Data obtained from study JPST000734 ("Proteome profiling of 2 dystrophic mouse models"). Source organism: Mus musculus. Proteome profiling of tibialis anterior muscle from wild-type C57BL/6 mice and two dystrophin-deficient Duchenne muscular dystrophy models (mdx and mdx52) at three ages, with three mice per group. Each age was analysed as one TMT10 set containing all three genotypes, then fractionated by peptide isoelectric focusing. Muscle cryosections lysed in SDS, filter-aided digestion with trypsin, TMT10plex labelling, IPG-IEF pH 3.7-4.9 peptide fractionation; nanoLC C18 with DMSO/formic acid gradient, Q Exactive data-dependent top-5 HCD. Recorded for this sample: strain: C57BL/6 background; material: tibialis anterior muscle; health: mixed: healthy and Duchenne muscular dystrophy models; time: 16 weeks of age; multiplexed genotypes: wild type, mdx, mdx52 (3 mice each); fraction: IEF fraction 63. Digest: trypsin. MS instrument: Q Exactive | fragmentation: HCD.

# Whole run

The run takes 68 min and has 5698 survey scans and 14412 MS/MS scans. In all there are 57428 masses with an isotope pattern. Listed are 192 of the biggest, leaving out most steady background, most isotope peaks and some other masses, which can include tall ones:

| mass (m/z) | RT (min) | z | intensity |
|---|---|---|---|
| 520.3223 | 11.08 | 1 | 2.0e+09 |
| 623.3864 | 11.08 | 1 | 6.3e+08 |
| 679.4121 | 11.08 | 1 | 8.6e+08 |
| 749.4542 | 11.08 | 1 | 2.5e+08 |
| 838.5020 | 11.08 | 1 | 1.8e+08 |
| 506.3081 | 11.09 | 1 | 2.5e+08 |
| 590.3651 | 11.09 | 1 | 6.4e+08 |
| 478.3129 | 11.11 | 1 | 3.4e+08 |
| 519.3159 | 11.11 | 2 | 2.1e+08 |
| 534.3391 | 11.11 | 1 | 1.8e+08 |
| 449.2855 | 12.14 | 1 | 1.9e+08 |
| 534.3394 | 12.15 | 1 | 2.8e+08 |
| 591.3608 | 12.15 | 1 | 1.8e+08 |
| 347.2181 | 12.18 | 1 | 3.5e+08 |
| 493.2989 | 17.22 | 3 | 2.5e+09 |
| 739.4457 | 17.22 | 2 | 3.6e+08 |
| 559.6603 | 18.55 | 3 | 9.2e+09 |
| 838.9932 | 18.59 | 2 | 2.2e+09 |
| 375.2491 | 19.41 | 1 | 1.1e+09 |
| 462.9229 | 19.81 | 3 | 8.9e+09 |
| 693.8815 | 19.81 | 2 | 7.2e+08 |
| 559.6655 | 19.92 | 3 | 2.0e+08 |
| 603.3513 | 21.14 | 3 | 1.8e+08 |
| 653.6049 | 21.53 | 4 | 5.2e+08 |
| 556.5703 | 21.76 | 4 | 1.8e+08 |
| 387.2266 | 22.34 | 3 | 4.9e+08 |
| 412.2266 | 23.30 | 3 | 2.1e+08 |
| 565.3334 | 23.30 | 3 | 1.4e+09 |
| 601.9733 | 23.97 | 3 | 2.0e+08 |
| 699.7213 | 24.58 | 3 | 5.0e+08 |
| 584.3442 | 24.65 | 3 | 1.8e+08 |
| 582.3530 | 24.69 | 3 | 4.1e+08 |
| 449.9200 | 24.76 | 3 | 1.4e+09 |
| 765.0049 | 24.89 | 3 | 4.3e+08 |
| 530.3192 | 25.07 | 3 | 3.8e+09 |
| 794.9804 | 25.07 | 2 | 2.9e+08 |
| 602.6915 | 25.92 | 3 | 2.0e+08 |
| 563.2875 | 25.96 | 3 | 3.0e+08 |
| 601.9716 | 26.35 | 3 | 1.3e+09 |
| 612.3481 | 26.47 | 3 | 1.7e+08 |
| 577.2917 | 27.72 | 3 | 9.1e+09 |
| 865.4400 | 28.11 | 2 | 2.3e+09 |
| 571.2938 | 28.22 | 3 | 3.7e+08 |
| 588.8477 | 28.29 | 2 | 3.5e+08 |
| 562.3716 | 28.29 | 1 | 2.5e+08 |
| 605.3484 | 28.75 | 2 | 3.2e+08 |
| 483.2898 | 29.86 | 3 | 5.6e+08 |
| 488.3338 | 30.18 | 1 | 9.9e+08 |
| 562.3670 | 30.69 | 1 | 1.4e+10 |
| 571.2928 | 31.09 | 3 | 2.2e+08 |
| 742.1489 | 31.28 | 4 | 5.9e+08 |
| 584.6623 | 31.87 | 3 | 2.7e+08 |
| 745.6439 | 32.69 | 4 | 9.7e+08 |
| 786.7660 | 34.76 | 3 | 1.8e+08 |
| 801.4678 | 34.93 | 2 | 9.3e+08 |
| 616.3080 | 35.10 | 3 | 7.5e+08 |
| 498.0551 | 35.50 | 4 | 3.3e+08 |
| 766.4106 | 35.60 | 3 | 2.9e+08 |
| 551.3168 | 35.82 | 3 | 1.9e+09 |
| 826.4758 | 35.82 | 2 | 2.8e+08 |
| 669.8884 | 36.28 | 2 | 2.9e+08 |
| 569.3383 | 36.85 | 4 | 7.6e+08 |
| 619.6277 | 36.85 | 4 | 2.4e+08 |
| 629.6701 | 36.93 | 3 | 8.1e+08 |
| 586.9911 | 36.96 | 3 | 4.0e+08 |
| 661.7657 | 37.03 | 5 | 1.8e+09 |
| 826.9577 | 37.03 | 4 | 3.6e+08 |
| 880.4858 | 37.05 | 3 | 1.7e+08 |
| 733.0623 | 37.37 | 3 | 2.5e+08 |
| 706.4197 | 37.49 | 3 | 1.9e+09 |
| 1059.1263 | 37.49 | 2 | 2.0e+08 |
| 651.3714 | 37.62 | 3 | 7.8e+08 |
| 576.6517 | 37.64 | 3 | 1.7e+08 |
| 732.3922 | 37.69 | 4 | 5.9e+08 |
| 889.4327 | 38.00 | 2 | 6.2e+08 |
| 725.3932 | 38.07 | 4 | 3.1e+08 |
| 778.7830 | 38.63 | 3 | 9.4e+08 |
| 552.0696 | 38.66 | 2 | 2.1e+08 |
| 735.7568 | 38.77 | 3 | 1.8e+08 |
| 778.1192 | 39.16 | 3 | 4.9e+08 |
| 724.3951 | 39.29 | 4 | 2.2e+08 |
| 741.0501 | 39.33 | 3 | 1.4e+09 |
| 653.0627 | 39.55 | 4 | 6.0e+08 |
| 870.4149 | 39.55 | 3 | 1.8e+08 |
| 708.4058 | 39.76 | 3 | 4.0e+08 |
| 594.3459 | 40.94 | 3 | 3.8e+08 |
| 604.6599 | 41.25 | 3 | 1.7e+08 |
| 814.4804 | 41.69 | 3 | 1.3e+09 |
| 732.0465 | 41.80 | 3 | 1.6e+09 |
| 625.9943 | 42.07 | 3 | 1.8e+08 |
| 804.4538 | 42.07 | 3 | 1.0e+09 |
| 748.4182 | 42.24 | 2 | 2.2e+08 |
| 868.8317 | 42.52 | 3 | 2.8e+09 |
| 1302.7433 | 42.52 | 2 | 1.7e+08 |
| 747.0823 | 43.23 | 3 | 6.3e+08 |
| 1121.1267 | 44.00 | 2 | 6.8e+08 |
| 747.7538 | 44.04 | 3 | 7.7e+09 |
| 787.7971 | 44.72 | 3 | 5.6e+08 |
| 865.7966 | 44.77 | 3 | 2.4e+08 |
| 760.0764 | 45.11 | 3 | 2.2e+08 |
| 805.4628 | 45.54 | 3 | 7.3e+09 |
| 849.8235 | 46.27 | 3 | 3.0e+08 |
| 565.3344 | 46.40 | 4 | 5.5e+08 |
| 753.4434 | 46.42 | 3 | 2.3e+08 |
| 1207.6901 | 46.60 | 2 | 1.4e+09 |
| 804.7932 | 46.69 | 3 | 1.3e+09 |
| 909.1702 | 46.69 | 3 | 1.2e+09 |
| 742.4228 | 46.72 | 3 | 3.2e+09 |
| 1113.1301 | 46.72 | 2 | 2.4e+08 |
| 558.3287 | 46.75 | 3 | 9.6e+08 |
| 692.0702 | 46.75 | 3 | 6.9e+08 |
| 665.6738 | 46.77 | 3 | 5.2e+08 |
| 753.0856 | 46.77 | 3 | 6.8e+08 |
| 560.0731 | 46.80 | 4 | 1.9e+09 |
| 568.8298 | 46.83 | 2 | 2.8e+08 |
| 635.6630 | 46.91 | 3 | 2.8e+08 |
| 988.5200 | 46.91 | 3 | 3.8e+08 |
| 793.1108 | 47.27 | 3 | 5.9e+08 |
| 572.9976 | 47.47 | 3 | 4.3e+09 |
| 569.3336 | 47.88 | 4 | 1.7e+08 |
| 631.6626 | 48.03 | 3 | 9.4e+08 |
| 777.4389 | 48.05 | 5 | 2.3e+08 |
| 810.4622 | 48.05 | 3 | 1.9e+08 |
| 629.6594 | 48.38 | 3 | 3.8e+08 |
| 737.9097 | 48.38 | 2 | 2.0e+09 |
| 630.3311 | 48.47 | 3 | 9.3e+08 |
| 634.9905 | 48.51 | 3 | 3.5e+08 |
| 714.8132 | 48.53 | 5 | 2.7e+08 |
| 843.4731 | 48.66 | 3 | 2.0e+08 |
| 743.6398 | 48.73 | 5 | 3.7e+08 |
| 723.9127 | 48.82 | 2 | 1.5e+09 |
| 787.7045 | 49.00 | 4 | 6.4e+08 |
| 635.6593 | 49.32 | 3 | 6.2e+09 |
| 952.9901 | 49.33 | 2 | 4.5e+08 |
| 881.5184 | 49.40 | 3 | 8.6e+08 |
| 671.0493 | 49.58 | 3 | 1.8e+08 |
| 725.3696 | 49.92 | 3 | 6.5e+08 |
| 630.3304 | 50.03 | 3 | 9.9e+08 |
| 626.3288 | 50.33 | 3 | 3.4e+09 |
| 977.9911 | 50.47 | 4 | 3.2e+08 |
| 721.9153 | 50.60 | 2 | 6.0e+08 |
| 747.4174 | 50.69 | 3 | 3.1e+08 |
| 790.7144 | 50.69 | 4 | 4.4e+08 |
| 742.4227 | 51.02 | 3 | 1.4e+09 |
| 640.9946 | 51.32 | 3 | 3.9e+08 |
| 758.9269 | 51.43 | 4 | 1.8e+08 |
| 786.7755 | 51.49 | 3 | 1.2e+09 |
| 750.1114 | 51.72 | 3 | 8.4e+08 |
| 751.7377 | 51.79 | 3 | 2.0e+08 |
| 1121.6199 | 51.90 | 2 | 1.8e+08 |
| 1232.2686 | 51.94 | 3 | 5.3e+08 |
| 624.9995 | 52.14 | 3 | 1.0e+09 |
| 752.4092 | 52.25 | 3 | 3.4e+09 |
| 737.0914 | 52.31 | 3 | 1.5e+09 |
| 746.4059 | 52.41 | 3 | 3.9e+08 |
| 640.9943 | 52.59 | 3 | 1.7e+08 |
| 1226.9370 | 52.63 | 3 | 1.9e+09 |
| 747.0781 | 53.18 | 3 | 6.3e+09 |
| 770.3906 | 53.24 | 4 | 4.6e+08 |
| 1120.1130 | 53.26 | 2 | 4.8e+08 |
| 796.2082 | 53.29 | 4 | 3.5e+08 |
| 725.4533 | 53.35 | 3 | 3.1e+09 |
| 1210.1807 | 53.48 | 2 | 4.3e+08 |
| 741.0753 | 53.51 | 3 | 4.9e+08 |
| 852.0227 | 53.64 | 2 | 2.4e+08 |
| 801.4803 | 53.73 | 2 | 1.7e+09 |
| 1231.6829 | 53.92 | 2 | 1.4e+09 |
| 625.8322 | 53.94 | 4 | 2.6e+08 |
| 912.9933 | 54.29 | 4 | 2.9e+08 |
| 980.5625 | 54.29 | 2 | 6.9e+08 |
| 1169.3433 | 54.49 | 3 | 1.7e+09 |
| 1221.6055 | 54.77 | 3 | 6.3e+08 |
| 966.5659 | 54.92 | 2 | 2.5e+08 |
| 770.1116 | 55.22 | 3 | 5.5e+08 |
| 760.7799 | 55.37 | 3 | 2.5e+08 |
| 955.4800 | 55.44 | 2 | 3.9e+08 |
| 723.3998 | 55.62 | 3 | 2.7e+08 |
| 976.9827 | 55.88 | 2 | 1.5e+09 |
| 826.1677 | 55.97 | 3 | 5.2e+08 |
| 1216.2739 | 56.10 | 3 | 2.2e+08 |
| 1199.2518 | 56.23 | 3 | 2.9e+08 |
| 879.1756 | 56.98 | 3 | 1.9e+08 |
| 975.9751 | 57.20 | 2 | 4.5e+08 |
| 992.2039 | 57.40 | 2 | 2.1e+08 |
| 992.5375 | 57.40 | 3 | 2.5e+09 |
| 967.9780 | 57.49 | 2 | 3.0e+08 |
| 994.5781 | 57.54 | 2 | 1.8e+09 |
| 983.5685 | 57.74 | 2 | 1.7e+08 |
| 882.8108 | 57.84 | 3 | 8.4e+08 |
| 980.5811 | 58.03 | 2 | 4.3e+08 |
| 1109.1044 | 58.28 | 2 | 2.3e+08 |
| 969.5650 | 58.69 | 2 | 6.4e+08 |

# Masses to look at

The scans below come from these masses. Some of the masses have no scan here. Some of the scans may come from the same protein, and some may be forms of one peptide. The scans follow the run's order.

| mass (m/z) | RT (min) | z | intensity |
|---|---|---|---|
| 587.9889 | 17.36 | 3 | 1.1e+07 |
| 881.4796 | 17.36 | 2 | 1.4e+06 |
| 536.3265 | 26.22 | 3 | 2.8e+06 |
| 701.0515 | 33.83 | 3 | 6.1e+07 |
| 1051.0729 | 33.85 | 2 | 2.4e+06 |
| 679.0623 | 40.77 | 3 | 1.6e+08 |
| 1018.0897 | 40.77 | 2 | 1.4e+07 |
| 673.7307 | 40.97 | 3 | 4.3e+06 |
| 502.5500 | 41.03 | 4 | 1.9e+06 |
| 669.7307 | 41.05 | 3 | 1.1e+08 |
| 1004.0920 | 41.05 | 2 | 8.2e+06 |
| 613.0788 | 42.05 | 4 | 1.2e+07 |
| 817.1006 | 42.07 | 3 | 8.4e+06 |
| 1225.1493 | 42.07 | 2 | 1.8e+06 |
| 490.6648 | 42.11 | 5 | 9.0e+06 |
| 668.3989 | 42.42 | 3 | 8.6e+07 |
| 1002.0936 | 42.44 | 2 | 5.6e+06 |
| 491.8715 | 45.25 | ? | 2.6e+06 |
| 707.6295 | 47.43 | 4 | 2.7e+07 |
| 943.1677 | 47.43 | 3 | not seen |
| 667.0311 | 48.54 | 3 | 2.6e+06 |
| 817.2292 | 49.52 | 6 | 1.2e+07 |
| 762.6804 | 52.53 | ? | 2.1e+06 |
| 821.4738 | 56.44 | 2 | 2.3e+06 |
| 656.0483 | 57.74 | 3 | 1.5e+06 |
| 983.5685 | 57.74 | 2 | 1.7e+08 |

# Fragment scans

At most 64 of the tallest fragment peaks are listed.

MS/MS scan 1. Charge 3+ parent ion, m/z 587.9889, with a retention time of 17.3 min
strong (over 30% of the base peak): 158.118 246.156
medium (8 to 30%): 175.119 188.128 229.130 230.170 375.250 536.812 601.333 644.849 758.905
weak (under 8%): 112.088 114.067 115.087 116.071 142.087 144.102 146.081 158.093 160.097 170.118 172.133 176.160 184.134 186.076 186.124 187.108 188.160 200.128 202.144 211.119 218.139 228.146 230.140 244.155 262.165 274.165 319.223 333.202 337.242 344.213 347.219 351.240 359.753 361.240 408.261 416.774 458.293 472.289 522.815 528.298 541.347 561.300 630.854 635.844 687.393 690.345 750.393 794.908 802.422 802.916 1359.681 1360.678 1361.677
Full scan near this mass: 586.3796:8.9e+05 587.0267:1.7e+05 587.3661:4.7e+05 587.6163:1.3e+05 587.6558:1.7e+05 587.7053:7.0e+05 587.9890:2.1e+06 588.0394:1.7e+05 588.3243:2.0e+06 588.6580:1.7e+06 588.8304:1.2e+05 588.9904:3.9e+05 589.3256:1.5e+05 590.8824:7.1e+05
Peaks accounted for: 112.088 [Imm-R-NH3]; 158.093 [y1-NH3+]; 175.119 [y1+]; 228.146 [y2-H2O+]; 229.130 [y2-NH3+]; 230.170 [intact tag]; 246.156 [y2+]; 344.213 [b1+]; 351.240 [b2++]; 408.261 [b3++]; 472.289 [b4++]; 528.298 [b5-NH3++]; 536.812 [b5++]; 561.300 [y5+]; 601.333 [b6++]; 635.844 [b7-H2O++]; 644.849 [b7++]; 690.345 [y6+]; 750.393 [b9-NH3++]; 758.905 [b9++]
Likeliest peptide: [TMT6plex]-NK[TMT6plex]NQEESIDAR
Confidence: secure
Alternatives: none
Protein: Protein flightless-1 homolog (Flii, Q9JJ28)

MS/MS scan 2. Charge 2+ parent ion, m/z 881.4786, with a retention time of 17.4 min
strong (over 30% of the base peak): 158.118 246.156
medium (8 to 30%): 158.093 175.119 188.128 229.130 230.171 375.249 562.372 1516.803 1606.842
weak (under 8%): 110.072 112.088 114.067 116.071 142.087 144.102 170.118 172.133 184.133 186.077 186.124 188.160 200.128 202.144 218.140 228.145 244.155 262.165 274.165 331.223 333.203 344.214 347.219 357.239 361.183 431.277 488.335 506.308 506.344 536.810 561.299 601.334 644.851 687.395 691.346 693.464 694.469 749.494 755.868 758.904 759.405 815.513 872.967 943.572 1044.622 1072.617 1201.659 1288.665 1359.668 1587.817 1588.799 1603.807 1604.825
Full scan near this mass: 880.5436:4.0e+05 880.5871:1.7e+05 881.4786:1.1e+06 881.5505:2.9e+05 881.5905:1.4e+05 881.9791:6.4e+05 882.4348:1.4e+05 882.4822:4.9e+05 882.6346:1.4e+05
Same neutral mass as scan 1, at another charge and at about the same time. Recurring here: scan 1's b1+, b5++, b6++, b7++, b9++, y1+, y2+ and y5+.
Peaks accounted for: 112.088 [Imm-R-NH3]; 158.093 [y1-NH3+]; 175.119 [y1+]; 228.145 [y2-H2O+]; 229.130 [y2-NH3+]; 230.171 [intact tag]; 246.156 [y2+]; 344.214 [b1+]; 361.183 [y3+]; 536.810 [b5++]; 561.299 [y5+]; 601.334 [b6++]; 644.851 [b7++]; 758.904 [b9++]; 759.405 [b9++ isotope]; 815.513 [b3+]; 872.967 [prec-NH3++]; 943.572 [b4+]; 1044.622 [a5+]; 1072.617 [b5+]; 1201.659 [b6+]; 1516.803 [b9+]
Likeliest peptide: [TMT6plex]-NK[TMT6plex]NQEESIDAR
Confidence: secure
Alternatives: none
Protein: Protein flightless-1 homolog (Flii, Q9JJ28)

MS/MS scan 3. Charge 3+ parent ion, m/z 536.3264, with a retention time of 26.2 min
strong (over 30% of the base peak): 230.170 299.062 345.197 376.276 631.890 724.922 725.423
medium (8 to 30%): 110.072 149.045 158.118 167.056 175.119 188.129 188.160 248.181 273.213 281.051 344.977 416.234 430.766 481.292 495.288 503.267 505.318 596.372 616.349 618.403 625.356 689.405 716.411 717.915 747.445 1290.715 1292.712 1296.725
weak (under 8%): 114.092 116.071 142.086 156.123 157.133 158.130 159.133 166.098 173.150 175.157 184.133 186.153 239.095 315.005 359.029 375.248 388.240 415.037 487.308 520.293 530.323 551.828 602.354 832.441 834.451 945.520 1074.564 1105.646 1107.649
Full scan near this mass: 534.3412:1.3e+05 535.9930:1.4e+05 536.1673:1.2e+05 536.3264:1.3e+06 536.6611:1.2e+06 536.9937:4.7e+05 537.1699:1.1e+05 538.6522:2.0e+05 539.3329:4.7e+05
Peaks accounted for: 230.170 [intact tag]; 345.197 [b1+]; 376.276 [y1+]; 388.240 [a2+]; 416.234 [b2+]; 430.766 [b4++]; 487.308 [y2-H2O+]; 495.288 [b5++]; 503.267 [b3+]; 505.318 [y2+]; 530.323 [prec-H2O+++]; 551.828 [b6++]; 596.372 [y6++]; 616.349 [b7++]; 618.403 [y3+]; 631.890 [y7++]; 747.445 [y4+]
Likeliest peptide: [TMT6plex]-DASK[TMT6plex]ELEK[TMT6plex]
Confidence: secure
Alternatives: none
Protein: Coiled-coil domain-containing protein 186 (Ccdc186, Q8C9S4)

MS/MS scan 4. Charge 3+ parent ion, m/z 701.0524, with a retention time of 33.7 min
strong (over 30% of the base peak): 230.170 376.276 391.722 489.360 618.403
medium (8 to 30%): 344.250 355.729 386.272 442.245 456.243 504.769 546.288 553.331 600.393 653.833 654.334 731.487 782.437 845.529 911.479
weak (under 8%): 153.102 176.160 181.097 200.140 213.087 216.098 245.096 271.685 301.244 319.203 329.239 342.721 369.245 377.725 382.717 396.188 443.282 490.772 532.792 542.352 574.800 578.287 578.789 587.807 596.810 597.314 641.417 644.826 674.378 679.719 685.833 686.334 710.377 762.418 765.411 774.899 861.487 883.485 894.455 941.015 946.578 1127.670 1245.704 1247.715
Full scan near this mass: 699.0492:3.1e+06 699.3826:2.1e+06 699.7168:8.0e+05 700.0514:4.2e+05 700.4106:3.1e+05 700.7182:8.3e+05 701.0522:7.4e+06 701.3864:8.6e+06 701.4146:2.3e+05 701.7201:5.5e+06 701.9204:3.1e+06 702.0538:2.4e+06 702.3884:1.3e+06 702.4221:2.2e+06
Peaks accounted for: 213.087 [int(PD)]; 216.098 [int(TN)]; 230.170 [intact tag]; 245.096 [int(PM[Oxidation])]; 376.276 [y1+]; 382.717 [b5-H2O++]; 386.272 [b1+]; 391.722 [b5++]; 456.243 [b6++]; 489.360 [y2+]; 504.769 [b7++]; 553.331 [b3-NH3+]; 578.287 [b8++]; 578.789 [b8++ isotope]; 600.393 [y3-H2O+]; 618.403 [y3+]; 679.719 [prec-CH4SO+++]; 685.833 [b10++]; 686.334 [b10++ isotope]; 731.487 [y4+]; 765.411 [b5-NH3+]; 782.437 [b5+]; 845.529 [y5+]; 883.485 [a6+]; 894.455 [b6-NH3+]; 911.479 [b6+]; 946.578 [y6+]
Likeliest peptide: [TMT6plex]-RPSPDEPM[Oxidation]TNLELK[TMT6plex]
Confidence: secure
Alternatives: none
Protein: Cysteine and histidine-rich domain-containing protein 1 (Chordc1, Q9D1P4)
Probably co-isolated: [TMT6plex]-VNVVEQEK[TMT6plex] (2+, m/z 701.92): 443.282 [b2+]; 542.352 [b3+]; 641.417 [b4+]; 762.418 [y4+]; 861.487 [y5+]

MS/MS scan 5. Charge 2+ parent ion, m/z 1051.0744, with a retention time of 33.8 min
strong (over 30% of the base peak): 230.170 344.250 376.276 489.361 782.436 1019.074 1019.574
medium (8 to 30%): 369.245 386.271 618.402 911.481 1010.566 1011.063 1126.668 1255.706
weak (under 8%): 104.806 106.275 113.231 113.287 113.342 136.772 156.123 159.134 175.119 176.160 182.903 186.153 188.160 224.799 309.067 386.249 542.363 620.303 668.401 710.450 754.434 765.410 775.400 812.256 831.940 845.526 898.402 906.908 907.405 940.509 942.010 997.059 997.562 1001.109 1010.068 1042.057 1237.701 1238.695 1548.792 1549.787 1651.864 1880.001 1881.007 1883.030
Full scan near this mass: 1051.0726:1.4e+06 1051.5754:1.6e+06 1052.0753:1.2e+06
The same neutral mass as scan 4, in a different charge state and at about the same time. Recurring here: that scan's b1+, b5+, b6+, y1+, y2+, y3+ and y5+.
Peaks accounted for: 230.170 [intact tag]; 376.276 [y1+]; 386.271 [b1+]; 489.361 [y2+]; 542.363 [a3+]; 618.402 [y3+]; 620.303 [b9-NH3++]; 765.410 [b5-NH3+]; 782.436 [b5+]; 845.526 [y5+]; 911.481 [b6+]; 1019.074 [prec-CH4SO++]; 1019.574 [prec-CH4SO++ isotope]; 1126.668 [y8-CH4SO+]; 1255.706 [y9-CH4SO+]; 1548.792 [b12-CH4SO+]; 1549.787 [b12-CH4SO+ isotope]; 1651.864 [y13-CH4SO+]
Likeliest peptide: [TMT6plex]-RPSPDEPM[Oxidation]TNLELK[TMT6plex]
Confidence: secure
Alternatives: none
Protein: Cysteine and histidine-rich domain-containing protein 1 (Chordc1, Q9D1P4)

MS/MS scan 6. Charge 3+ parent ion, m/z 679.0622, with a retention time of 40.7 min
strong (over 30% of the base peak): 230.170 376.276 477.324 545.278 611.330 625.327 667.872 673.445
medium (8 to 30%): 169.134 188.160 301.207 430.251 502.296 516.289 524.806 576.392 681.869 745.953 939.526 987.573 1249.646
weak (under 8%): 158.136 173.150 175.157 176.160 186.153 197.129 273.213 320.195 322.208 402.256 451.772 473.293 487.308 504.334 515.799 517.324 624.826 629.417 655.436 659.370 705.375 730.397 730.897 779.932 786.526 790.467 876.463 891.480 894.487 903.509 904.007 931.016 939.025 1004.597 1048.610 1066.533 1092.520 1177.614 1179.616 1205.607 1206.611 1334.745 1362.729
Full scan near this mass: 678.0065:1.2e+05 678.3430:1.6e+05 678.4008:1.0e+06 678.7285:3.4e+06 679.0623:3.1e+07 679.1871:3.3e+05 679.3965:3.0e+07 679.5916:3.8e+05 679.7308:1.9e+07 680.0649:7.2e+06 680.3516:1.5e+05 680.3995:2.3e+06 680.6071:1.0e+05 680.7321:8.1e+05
Peaks accounted for: 169.134 [int(PV-CO)]; 197.129 [int(PV)]; 230.170 [intact tag]; 273.213 [a1+]; 301.207 [b1+]; 376.276 [y1+]; 402.256 [a2+]; 430.251 [b2+]; 451.772 [b4++]; 473.293 [int(DK[TMT6plex])]; 477.324 [y2+]; 487.308 [int(K[TMT6plex]E)]; 516.289 [b5++]; 545.278 [b3+]; 576.392 [y3+]; 625.327 [b6++]; 655.436 [y4-H2O+]; 673.445 [y4+]; 681.869 [b7++]; 705.375 [int(K[TMT6plex]EW[Dioxidation])]; 730.397 [b8++]; 730.897 [b8++ isotope]; 745.953 [y8++]; 779.932 [b9++]; 786.526 [y5+]; 987.573 [y6-NH3+]; 1004.597 [y6+]; 1249.646 [b6+]; 1334.745 [a7+]; 1362.729 [b7+]
Likeliest peptide: [TMT6plex]-AEDK[TMT6plex]EW[Dioxidation]IPVTK[TMT6plex]
Confidence: probable
Alternatives: none
Protein: Small ribosomal subunit protein uS5 (Rps2, P25444)

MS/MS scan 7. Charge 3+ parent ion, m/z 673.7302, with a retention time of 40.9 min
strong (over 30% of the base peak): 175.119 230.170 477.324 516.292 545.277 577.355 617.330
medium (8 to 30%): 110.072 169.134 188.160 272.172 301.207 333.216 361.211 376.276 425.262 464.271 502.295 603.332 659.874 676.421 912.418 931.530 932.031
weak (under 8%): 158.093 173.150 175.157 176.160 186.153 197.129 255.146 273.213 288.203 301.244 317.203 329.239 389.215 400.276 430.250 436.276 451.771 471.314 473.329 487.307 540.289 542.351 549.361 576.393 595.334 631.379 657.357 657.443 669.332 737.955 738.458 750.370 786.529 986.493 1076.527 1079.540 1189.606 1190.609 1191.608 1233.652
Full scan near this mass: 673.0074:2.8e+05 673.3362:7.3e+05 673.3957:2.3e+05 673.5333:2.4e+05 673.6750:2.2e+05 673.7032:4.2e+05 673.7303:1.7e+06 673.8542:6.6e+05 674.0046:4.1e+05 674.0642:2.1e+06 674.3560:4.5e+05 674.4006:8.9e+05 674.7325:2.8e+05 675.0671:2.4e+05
Relative to scan 6, the neutral mass is about 16.00 Da lighter. The peaks in common include that scan's b2+, b3+, b4++, b5++, y1+, y2+, y3+ and y5+. Shifted by that mass, divided by the ion's charge: that scan's b6+ to 1233.652, b6++ to 617.330, y8++ to 737.955.
Peaks accounted for: 230.170 [intact tag]; 273.213 [a1+]; 301.207 [b1+]; 376.276 [y1+]; 430.250 [b2+]; 451.771 [b4++]; 477.324 [y2+]; 516.292 [b5++]; 545.277 [b3+]; 576.393 [y3+]; 617.330 [b6++]; 737.955 [y8++]; 738.458 [y8++ isotope]; 786.529 [y5+]; 1233.652 [b6+]
Likeliest peptide: [TMT6plex]-AEDK[TMT6plex]EW[Oxidation]IPVTK[TMT6plex]
Confidence: probable
Alternatives: none
Protein: Small ribosomal subunit protein uS5 (Rps2, P25444)

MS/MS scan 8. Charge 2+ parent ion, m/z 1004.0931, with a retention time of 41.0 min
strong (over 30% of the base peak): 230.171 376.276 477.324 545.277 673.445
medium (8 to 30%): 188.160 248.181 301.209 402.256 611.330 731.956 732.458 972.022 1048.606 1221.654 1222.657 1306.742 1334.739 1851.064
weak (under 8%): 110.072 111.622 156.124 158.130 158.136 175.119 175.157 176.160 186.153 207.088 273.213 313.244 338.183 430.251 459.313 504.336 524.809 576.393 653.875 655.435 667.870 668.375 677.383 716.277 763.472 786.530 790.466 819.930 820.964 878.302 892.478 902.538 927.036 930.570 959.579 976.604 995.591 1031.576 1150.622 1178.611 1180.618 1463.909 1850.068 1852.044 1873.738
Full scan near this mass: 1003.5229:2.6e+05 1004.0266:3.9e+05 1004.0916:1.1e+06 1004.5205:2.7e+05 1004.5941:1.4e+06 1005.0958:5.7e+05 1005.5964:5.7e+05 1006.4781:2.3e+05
Relative to scan 7, the neutral mass is about 12.00 Da lighter. The peaks in common include that scan's b1+, b2+, b3+, y1+, y2+, y3+ and y5+. Shifted by that mass, divided by the ion's charge: that scan's b6+ to 1221.654, b6++ to 611.330, y8++ to 731.956.
Peaks accounted for: 230.171 [intact tag]; 273.213 [a1+]; 301.209 [b1+]; 376.276 [y1+]; 402.256 [a2+]; 430.251 [b2+]; 459.313 [y2-H2O+]; 477.324 [y2+]; 545.277 [b3+]; 576.393 [y3+]; 611.330 [b6++]; 655.435 [y4-H2O+]; 667.870 [b7++]; 668.375 [b7++ isotope]; 673.445 [y4+]; 677.383 [int(K[TMT6plex]EW[Trp->Kynurenin])]; 731.956 [y8++]; 732.458 [y8++ isotope]; 786.530 [y5+]; 790.466 [int(K[TMT6plex]EW[Trp->Kynurenin]I)]; 902.538 [b4+]; 959.579 [y6-NH3+]; 976.604 [y6+]; 1031.576 [b5+]; 1221.654 [b6+]; 1222.657 [b6+ isotope]; 1306.742 [a7+]; 1334.739 [b7+]
Likeliest peptide: [TMT6plex]-AEDK[TMT6plex]EW[Trp->Kynurenin]IPVTK[TMT6plex]
Confidence: probable
Alternatives: none
Protein: Small ribosomal subunit protein uS5 (Rps2, P25444)

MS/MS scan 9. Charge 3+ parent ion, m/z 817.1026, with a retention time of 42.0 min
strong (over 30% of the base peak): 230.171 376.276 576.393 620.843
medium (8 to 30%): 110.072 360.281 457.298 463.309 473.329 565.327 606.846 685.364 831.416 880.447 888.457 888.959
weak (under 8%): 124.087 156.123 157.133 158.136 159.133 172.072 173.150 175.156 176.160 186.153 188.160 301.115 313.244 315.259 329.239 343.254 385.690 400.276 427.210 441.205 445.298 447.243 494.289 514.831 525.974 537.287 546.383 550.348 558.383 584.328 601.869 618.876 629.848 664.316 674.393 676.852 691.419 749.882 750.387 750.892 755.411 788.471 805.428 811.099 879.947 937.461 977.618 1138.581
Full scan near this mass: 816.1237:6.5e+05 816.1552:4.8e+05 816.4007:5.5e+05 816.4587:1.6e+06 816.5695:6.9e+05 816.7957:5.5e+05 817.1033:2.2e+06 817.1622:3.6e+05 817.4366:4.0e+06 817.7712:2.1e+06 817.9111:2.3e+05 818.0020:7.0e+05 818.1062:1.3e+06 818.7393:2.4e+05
Peaks accounted for: 230.171 [intact tag]; 315.259 [a1+]; 343.254 [b1+]; 376.276 [y1+]; 445.298 [y2-H2O+]; 457.298 [b2+]; 463.309 [y2+]; 558.383 [y3-H2O+]; 576.393 [y3+]; 601.869 [b6++]; 674.393 [y4-NH3+]; 676.852 [b7-NH3++]; 685.364 [b7++]; 691.419 [y4+]; 749.882 [b8++]; 750.387 [b8++ isotope]; 750.892 [b8++ 2nd isotope]; 788.471 [y5+]; 811.099 [prec-H2O+++]; 831.416 [b9++]; 879.947 [b10++]; 880.447 [b10++ isotope]; 937.461 [b11++]; 977.618 [b4+]
Likeliest peptide: [TMT6plex]-LNYK[TMT6plex]PQEEYPDLSK[TMT6plex] with a calcium ion in place of two protons (+37.947 Da) (unlocalised)
Confidence: probable
Alternatives: none
Protein: Creatine kinase M-type (Ckm, P07310)

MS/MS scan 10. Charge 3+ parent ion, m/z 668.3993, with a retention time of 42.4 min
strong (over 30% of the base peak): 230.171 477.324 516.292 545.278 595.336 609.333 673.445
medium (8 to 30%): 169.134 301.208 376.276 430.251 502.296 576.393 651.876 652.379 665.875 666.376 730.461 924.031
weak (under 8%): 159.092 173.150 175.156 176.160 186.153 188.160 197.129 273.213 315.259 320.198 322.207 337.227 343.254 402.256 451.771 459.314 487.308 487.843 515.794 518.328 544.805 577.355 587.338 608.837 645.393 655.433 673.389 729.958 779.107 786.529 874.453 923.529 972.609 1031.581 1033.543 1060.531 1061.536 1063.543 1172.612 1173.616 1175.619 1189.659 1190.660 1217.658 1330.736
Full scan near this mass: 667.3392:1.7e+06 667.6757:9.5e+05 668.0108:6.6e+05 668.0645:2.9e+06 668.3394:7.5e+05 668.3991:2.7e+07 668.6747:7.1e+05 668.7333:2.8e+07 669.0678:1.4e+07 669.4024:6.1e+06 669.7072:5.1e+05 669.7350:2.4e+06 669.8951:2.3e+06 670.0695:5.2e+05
Relative to scan 8, this peptide measures about 4.00 Da lighter. Recurring here: scan 8's b2+, b3+, b5+, y1+, y2+, y3+, y4+ and y5+. Shifted by that mass, divided by the ion's charge: scan 8's b6+ to 1217.658, b6++ to 609.333, b7+ to 1330.736, b7++ to 665.875, y6+ to 972.609.
Peaks accounted for: 159.092 [Imm-W]; 169.134 [int(PV-CO)]; 197.129 [int(PV)]; 230.171 [intact tag]; 273.213 [a1+]; 301.208 [b1+]; 337.227 [y4++]; 376.276 [y1+]; 402.256 [a2+]; 430.251 [b2+]; 451.771 [b4++]; 459.314 [y2-H2O+]; 477.324 [y2+]; 487.308 [int(K[TMT6plex]E)]; 516.292 [b5++]; 545.278 [b3+]; 576.393 [y3+]; 609.333 [b6++]; 655.433 [y4-H2O+]; 665.875 [b7++]; 666.376 [b7++ isotope]; 673.389 [int(K[TMT6plex]EW)]; 673.445 [y4+]; 729.958 [y8++]; 730.461 [y8++ isotope]; 786.529 [y5+]; 972.609 [y6+]; 1031.581 [b5+]; 1189.659 [a6+]; 1190.660 [a6+ isotope]; 1217.658 [b6+]; 1330.736 [b7+]
Likeliest peptide: [TMT6plex]-AEDK[TMT6plex]EWIPVTK[TMT6plex]
Confidence: secure
Alternatives: none
Protein: Small ribosomal subunit protein uS5 (Rps2, P25444)

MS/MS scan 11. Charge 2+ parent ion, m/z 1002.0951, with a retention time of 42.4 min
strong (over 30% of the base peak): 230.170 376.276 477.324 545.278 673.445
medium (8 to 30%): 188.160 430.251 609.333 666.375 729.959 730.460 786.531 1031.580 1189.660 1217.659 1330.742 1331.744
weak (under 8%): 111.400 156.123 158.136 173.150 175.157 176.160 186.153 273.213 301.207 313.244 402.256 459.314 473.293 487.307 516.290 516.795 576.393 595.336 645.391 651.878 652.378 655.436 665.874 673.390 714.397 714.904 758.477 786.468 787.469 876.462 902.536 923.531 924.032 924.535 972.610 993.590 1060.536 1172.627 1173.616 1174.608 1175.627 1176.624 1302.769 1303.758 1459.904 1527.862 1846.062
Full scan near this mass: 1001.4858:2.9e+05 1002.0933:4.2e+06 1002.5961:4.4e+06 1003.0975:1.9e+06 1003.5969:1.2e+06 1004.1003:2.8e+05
Same neutral mass as scan 10, in a different charge state and at about the same time. Shared peaks include scan 10's b7++, y1+, y2+, y3+, y4+, y5+, y6+ and y8++.
Peaks accounted for: 230.170 [intact tag]; 273.213 [a1+]; 301.207 [b1+]; 376.276 [y1+]; 402.256 [a2+]; 430.251 [b2+]; 459.314 [y2-H2O+]; 473.293 [int(DK[TMT6plex])]; 477.324 [y2+]; 487.307 [int(K[TMT6plex]E)]; 516.290 [b5++]; 516.795 [b5++ isotope]; 545.278 [b3+]; 576.393 [y3+]; 609.333 [b6++]; 655.436 [y4-H2O+]; 665.874 [b7++]; 666.375 [b7++ isotope]; 673.390 [int(K[TMT6plex]EW)]; 673.445 [y4+]; 714.397 [b8++]; 714.904 [b8++ isotope]; 729.959 [y8++]; 730.460 [y8++ isotope]; 786.468 [int(K[TMT6plex]EWI)]; 786.531 [y5+]; 787.469 [y9++]; 902.536 [b4+]; 972.610 [y6+]; 1031.580 [b5+]; 1189.660 [a6+]; 1217.659 [b6+]; 1330.742 [b7+]; 1331.744 [b7+ isotope]
Likeliest peptide: [TMT6plex]-AEDK[TMT6plex]EWIPVTK[TMT6plex]
Confidence: secure
Alternatives: none
Protein: Small ribosomal subunit protein uS5 (Rps2, P25444)

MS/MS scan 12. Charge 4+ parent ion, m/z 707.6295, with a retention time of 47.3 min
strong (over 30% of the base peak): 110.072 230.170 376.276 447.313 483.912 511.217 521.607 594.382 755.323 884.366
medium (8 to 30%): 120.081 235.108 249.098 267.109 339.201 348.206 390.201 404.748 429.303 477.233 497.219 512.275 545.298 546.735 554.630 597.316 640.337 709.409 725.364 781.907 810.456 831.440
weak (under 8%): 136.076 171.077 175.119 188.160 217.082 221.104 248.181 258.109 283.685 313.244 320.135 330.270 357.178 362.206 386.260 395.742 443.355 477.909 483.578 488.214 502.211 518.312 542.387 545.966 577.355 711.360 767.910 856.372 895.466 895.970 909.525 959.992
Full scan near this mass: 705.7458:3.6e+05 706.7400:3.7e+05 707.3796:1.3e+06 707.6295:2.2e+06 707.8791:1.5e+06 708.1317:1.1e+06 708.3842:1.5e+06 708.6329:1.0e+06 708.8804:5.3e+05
Peaks accounted for: 110.072 [Imm-H]; 120.081 [Imm-F]; 136.076 [Imm-Y]; 217.082 [int(TD)]; 230.170 [intact tag]; 249.098 [int(EH-H2O)]; 258.109 [int(QE)]; 267.109 [int(EH)]; 357.178 [int(VQE)]; 362.206 [a1+]; 376.276 [y1+]; 390.201 [b1+]; 429.303 [y2-H2O+]; 447.313 [y2+]; 477.233 [b2+]; 483.912 [b8+++]; 502.211 [b6-H2O++]; 511.217 [b6++]; 521.607 [b9+++]; 542.387 [int(AK[TMT6plex]L)]; 546.735 [b7++]; 554.630 [b10+++]; 577.355 [y3-NH3+]; 594.382 [y3+]; 597.316 [b11+++]; 709.409 [y4+]; 725.364 [b8++]; 755.323 [b4+]; 781.907 [b9++]; 810.456 [y5+]; 831.440 [b10++]; 856.372 [a5+]; 884.366 [b5+]; 895.466 [b11++]; 895.970 [b11++ isotope]; 909.525 [y6+]; 959.992 [b12++]
Likeliest peptide: [TMT6plex]-C[Carbamidomethyl]SYDEHAK[TMT6plex]LVQEVTDFAK[TMT6plex]
Confidence: secure
Alternatives: none
Protein: Albumin (Alb, P07724)

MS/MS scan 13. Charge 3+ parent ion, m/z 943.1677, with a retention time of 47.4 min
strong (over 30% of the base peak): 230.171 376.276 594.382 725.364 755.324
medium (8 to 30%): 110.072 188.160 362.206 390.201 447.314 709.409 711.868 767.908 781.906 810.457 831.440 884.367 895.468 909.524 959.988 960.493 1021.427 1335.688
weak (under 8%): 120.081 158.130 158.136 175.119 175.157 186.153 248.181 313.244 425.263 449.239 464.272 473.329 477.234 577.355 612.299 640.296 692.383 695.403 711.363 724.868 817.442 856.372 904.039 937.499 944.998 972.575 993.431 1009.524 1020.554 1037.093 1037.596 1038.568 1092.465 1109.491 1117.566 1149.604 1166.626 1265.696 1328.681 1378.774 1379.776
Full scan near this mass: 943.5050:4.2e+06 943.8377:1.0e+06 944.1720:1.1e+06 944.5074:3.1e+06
Same neutral mass as scan 12, at another charge and at about the same time. Recurring here: that scan's b11++, b12++, y1+, y2+, y3+, y4+, y5+ and y6+.
Peaks accounted for: 110.072 [Imm-H]; 120.081 [Imm-F]; 230.171 [intact tag]; 362.206 [a1+]; 376.276 [y1+]; 390.201 [b1+]; 447.314 [y2+]; 449.239 [a2+]; 477.234 [b2+]; 577.355 [y3-NH3+]; 594.382 [y3+]; 612.299 [a3+]; 640.296 [b3+]; 692.383 [y4-NH3+]; 695.403 [int(EHAK[TMT6plex])]; 709.409 [y4+]; 725.364 [b8++]; 755.324 [b4+]; 781.906 [b9++]; 810.457 [y5+]; 831.440 [b10++]; 856.372 [a5+]; 884.367 [b5+]; 895.468 [b11++]; 904.039 [y12++]; 909.524 [y6+]; 937.499 [prec-NH3+++]; 959.988 [b12++]; 960.493 [b12++ isotope]; 972.575 [y13++]; 993.431 [a6+]; 1009.524 [b13++]; 1020.554 [y7-H2O+]; 1021.427 [b6+]; 1037.093 [y14++]; 1037.596 [y14++ isotope]; 1038.568 [y7+]; 1092.465 [b7+]; 1117.566 [b15++]; 1149.604 [y8-NH3+]; 1166.626 [y8+]; 1265.696 [y9+]; 1378.774 [y10+]; 1379.776 [y10+ isotope]
Likeliest peptide: [TMT6plex]-C[Carbamidomethyl]SYDEHAK[TMT6plex]LVQEVTDFAK[TMT6plex]
Confidence: secure
Alternatives: none
Protein: Albumin (Alb, P07724)

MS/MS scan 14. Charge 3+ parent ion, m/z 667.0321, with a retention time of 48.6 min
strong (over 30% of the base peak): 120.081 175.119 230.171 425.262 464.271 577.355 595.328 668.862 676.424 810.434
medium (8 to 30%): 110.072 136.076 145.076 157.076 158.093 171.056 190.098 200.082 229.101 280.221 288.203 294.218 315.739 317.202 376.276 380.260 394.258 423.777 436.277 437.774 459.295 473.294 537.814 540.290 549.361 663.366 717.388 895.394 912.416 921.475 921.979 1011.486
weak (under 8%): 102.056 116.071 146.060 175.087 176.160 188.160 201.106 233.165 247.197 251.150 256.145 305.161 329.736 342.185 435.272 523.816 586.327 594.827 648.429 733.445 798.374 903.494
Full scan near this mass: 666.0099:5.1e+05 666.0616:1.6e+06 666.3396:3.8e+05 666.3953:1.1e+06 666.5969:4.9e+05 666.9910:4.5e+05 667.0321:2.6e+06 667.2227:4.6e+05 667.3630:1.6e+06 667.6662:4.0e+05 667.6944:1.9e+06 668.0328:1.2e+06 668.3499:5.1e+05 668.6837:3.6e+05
Peaks accounted for: 102.056 [Imm-E]; 120.081 [Imm-F]; 158.093 [y1-NH3+]; 175.119 [y1+]; 230.171 [intact tag]; 294.218 [b1++]; 305.161 [y2-NH3+]; 329.736 [b2++]; 342.185 [int(PML)]; 394.258 [b3++]; 435.272 [y3+]; 437.774 [b4++]; 473.294 [b5++]; 537.814 [b6++]; 586.327 [b7-H2O++]; 595.328 [b7++]; 663.366 [y5+]; 668.862 [b8++]; 717.388 [b9++]; 810.434 [y6+]
Likeliest peptide: [TMT6plex]-K[TMT6plex]AESAEDFPMLFR
Confidence: secure
Alternatives: none
Protein: Acetyl-CoA carboxylase 2 (Acacb, E9Q4Z2)

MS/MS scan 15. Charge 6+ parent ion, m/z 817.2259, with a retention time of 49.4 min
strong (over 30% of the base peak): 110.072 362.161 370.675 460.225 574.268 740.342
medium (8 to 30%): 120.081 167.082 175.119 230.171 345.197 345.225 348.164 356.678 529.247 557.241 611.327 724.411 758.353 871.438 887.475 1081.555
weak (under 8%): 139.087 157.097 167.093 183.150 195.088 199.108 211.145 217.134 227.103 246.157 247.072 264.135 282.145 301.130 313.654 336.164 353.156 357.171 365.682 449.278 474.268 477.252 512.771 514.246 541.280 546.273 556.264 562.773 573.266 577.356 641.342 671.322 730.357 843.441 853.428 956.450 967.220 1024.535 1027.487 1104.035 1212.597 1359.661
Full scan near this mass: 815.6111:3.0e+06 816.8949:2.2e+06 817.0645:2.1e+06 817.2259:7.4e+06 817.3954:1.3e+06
Peaks accounted for: 110.072 [Imm-H]; 120.081 [Imm-F]; 167.093 [int(GH-CO)]; 175.119 [y1+]; 183.150 [int(LP-CO)]; 195.088 [int(GH)]; 199.108 [int(PT)]; 211.145 [int(LP)]; 227.103 [int(PE)]; 230.171 [intact tag]; 246.157 [y2+]; 301.130 [int(HY)]; 345.197 [b1+]; 345.225 [y3+]; 460.225 [b2+]; 474.268 [y4+]; 512.771 [y8++]; 541.280 [y9++]; 546.273 [a3+]; 557.241 [b3-NH3+]; 574.268 [b3+]; 611.327 [y5+]; 671.322 [b4+]; 724.411 [y6+]; 730.357 [a5+]; 740.342 [b5-H2O+]; 758.353 [b5+]; 843.441 [a6+]; 853.428 [b6-H2O+]; 871.438 [b6+]; 887.475 [y7+]; 1024.535 [y8+]; 1081.555 [y9+]; 1359.661 [y11+]
Likeliest peptide: [TMT6plex]-DDNPSLPPFERPEAEAM[Oxidation]C[Carbamidomethyl]TSFK[TMT6plex]EN[Deamidated]PTTFMGHYLHEVAR at M+2
Confidence: uncertain
Alternatives: [TMT6plex]-DDNPSLPPFERPEAEAM[Oxidation]C[Carbamidomethyl]TSFK[TMT6plex]ENPTTFMGHYLHEVAR at M+3 - outside chance
The 1 Da shift has two readings: isotope or deamidation.
Protein: Albumin (Alb, P07724), if the peptide is right

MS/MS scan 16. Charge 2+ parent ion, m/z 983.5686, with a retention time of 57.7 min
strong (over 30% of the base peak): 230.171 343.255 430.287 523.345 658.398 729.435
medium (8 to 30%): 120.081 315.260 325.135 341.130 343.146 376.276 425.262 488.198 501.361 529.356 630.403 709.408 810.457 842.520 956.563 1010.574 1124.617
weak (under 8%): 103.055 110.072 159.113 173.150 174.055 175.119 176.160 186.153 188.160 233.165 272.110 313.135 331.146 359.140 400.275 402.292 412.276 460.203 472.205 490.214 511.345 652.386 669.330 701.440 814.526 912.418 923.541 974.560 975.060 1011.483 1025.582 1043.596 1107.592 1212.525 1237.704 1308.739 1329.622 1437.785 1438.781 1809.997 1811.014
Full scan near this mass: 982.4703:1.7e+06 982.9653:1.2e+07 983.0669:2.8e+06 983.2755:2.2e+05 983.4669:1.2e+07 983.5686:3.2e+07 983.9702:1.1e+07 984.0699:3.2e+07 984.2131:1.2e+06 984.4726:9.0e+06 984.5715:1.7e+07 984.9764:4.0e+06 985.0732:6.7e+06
Peaks accounted for: 120.081 [Imm-F]; 230.171 [intact tag]; 315.260 [a1+]; 343.255 [b1+]; 376.276 [y1+]; 402.292 [a2+]; 412.276 [b2-H2O+]; 430.287 [b2+]; 501.361 [a3+]; 511.345 [b3-H2O+]; 523.345 [y2+]; 529.356 [b3+]; 630.403 [a4+]; 652.386 [y3+]; 658.398 [b4+]; 701.440 [a5+]; 709.408 [y4+]; 729.435 [b5+]; 810.457 [y5+]; 814.526 [a6+]; 842.520 [b6+]; 923.541 [y6+]; 956.563 [b7+]; 974.560 [prec-H2O++]; 975.060 [prec-NH3++]; 1010.574 [y7+]; 1025.582 [b8-H2O+]; 1043.596 [b8+]; 1107.592 [y8-NH3+]; 1124.617 [y8+]; 1237.704 [y9+]; 1308.739 [y10+]; 1437.785 [y11+]; 1438.781 [y11+ isotope]
Likeliest peptide: [TMT6plex]-LSVEALNSLTGEFK[TMT6plex]
Confidence: secure
Alternatives: none
Protein: Creatine kinase M-type (Ckm, P07310)

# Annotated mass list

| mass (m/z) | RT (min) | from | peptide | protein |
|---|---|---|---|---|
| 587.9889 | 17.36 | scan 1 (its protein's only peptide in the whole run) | [TMT6plex]-NK[TMT6plex]NQEESIDAR | Flii (rests on one peptide) |
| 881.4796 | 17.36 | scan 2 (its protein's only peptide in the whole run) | [TMT6plex]-NK[TMT6plex]NQEESIDAR | Flii (rests on one peptide) |
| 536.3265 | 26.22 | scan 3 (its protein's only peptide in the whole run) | [TMT6plex]-DASK[TMT6plex]ELEK[TMT6plex] | Ccdc186 (rests on one peptide) |
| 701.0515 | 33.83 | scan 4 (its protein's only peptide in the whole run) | [TMT6plex]-RPSPDEPM[Oxidation]TNLELK[TMT6plex] | Chordc1 (rests on one peptide) |
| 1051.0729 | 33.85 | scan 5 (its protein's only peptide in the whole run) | [TMT6plex]-RPSPDEPM[Oxidation]TNLELK[TMT6plex] | Chordc1 (rests on one peptide) |
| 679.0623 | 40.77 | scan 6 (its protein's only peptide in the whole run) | [TMT6plex]-AEDK[TMT6plex]EW[Dioxidation]IPVTK[TMT6plex] | Rps2 (rests on one peptide) |
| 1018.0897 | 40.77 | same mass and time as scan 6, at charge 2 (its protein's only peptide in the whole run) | [TMT6plex]-AEDK[TMT6plex]EW[Dioxidation]IPVTK[TMT6plex] | Rps2 (rests on one peptide) |
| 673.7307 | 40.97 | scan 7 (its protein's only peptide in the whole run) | [TMT6plex]-AEDK[TMT6plex]EW[Oxidation]IPVTK[TMT6plex] | Rps2 (rests on one peptide) |
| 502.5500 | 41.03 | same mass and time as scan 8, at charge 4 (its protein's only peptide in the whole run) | [TMT6plex]-AEDK[TMT6plex]EW[Trp->Kynurenin]IPVTK[TMT6plex] | Rps2 (rests on one peptide) |
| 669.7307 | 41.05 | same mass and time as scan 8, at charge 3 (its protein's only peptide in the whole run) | [TMT6plex]-AEDK[TMT6plex]EW[Trp->Kynurenin]IPVTK[TMT6plex] | Rps2 (rests on one peptide) |
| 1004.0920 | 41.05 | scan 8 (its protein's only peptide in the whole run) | [TMT6plex]-AEDK[TMT6plex]EW[Trp->Kynurenin]IPVTK[TMT6plex] | Rps2 (rests on one peptide) |
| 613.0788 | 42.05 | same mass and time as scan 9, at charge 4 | [TMT6plex]-LNYK[TMT6plex]PQEEYPDLSK[TMT6plex] with a calcium ion in place of two protons (+37.947 Da) (unlocalised) | Ckm |
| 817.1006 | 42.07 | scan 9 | [TMT6plex]-LNYK[TMT6plex]PQEEYPDLSK[TMT6plex] plus a calcium ion in place of two protons (+37.947 Da), site not determined | Ckm |
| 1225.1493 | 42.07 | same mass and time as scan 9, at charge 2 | [TMT6plex]-LNYK[TMT6plex]PQEEYPDLSK[TMT6plex] and a calcium ion in place of two protons (+37.947 Da), position not fixed by the fragments | Ckm |
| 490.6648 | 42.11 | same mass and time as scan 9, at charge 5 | [TMT6plex]-LNYK[TMT6plex]PQEEYPDLSK[TMT6plex] and a calcium ion in place of two protons (+37.947 Da), position not fixed by the fragments | Ckm |
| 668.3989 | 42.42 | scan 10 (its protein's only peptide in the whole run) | [TMT6plex]-AEDK[TMT6plex]EWIPVTK[TMT6plex] | Rps2 (rests on one peptide) |
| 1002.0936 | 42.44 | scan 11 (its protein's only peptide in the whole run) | [TMT6plex]-AEDK[TMT6plex]EWIPVTK[TMT6plex] | Rps2 (rests on one peptide) |
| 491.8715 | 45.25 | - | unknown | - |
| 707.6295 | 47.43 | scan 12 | [TMT6plex]-C[Carbamidomethyl]SYDEHAK[TMT6plex]LVQEVTDFAK[TMT6plex] | Alb |
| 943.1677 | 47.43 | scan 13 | [TMT6plex]-C[Carbamidomethyl]SYDEHAK[TMT6plex]LVQEVTDFAK[TMT6plex] | Alb |
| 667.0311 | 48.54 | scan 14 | [TMT6plex]-K[TMT6plex]AESAEDFPMLFR | Acacb |
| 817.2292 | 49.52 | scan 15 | [TMT6plex]-DDNPSLPPFERPEAEAM[Oxidation]C[Carbamidomethyl]TSFK[TMT6plex]EN[Deamidated]PTTFMGHYLHEVAR at M+2 (uncertain) | Alb, if the peptide is right |
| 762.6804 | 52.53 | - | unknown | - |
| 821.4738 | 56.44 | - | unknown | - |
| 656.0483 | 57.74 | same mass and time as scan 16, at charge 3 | [TMT6plex]-LSVEALNSLTGEFK[TMT6plex] | Ckm |
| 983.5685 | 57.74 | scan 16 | [TMT6plex]-LSVEALNSLTGEFK[TMT6plex] | Ckm |

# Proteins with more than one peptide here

- Scans 9 and 16: 2 peptides of Creatine kinase M-type (Ckm, P07310). These scans cover residues 12-25 and 157-170 of its 381 residues.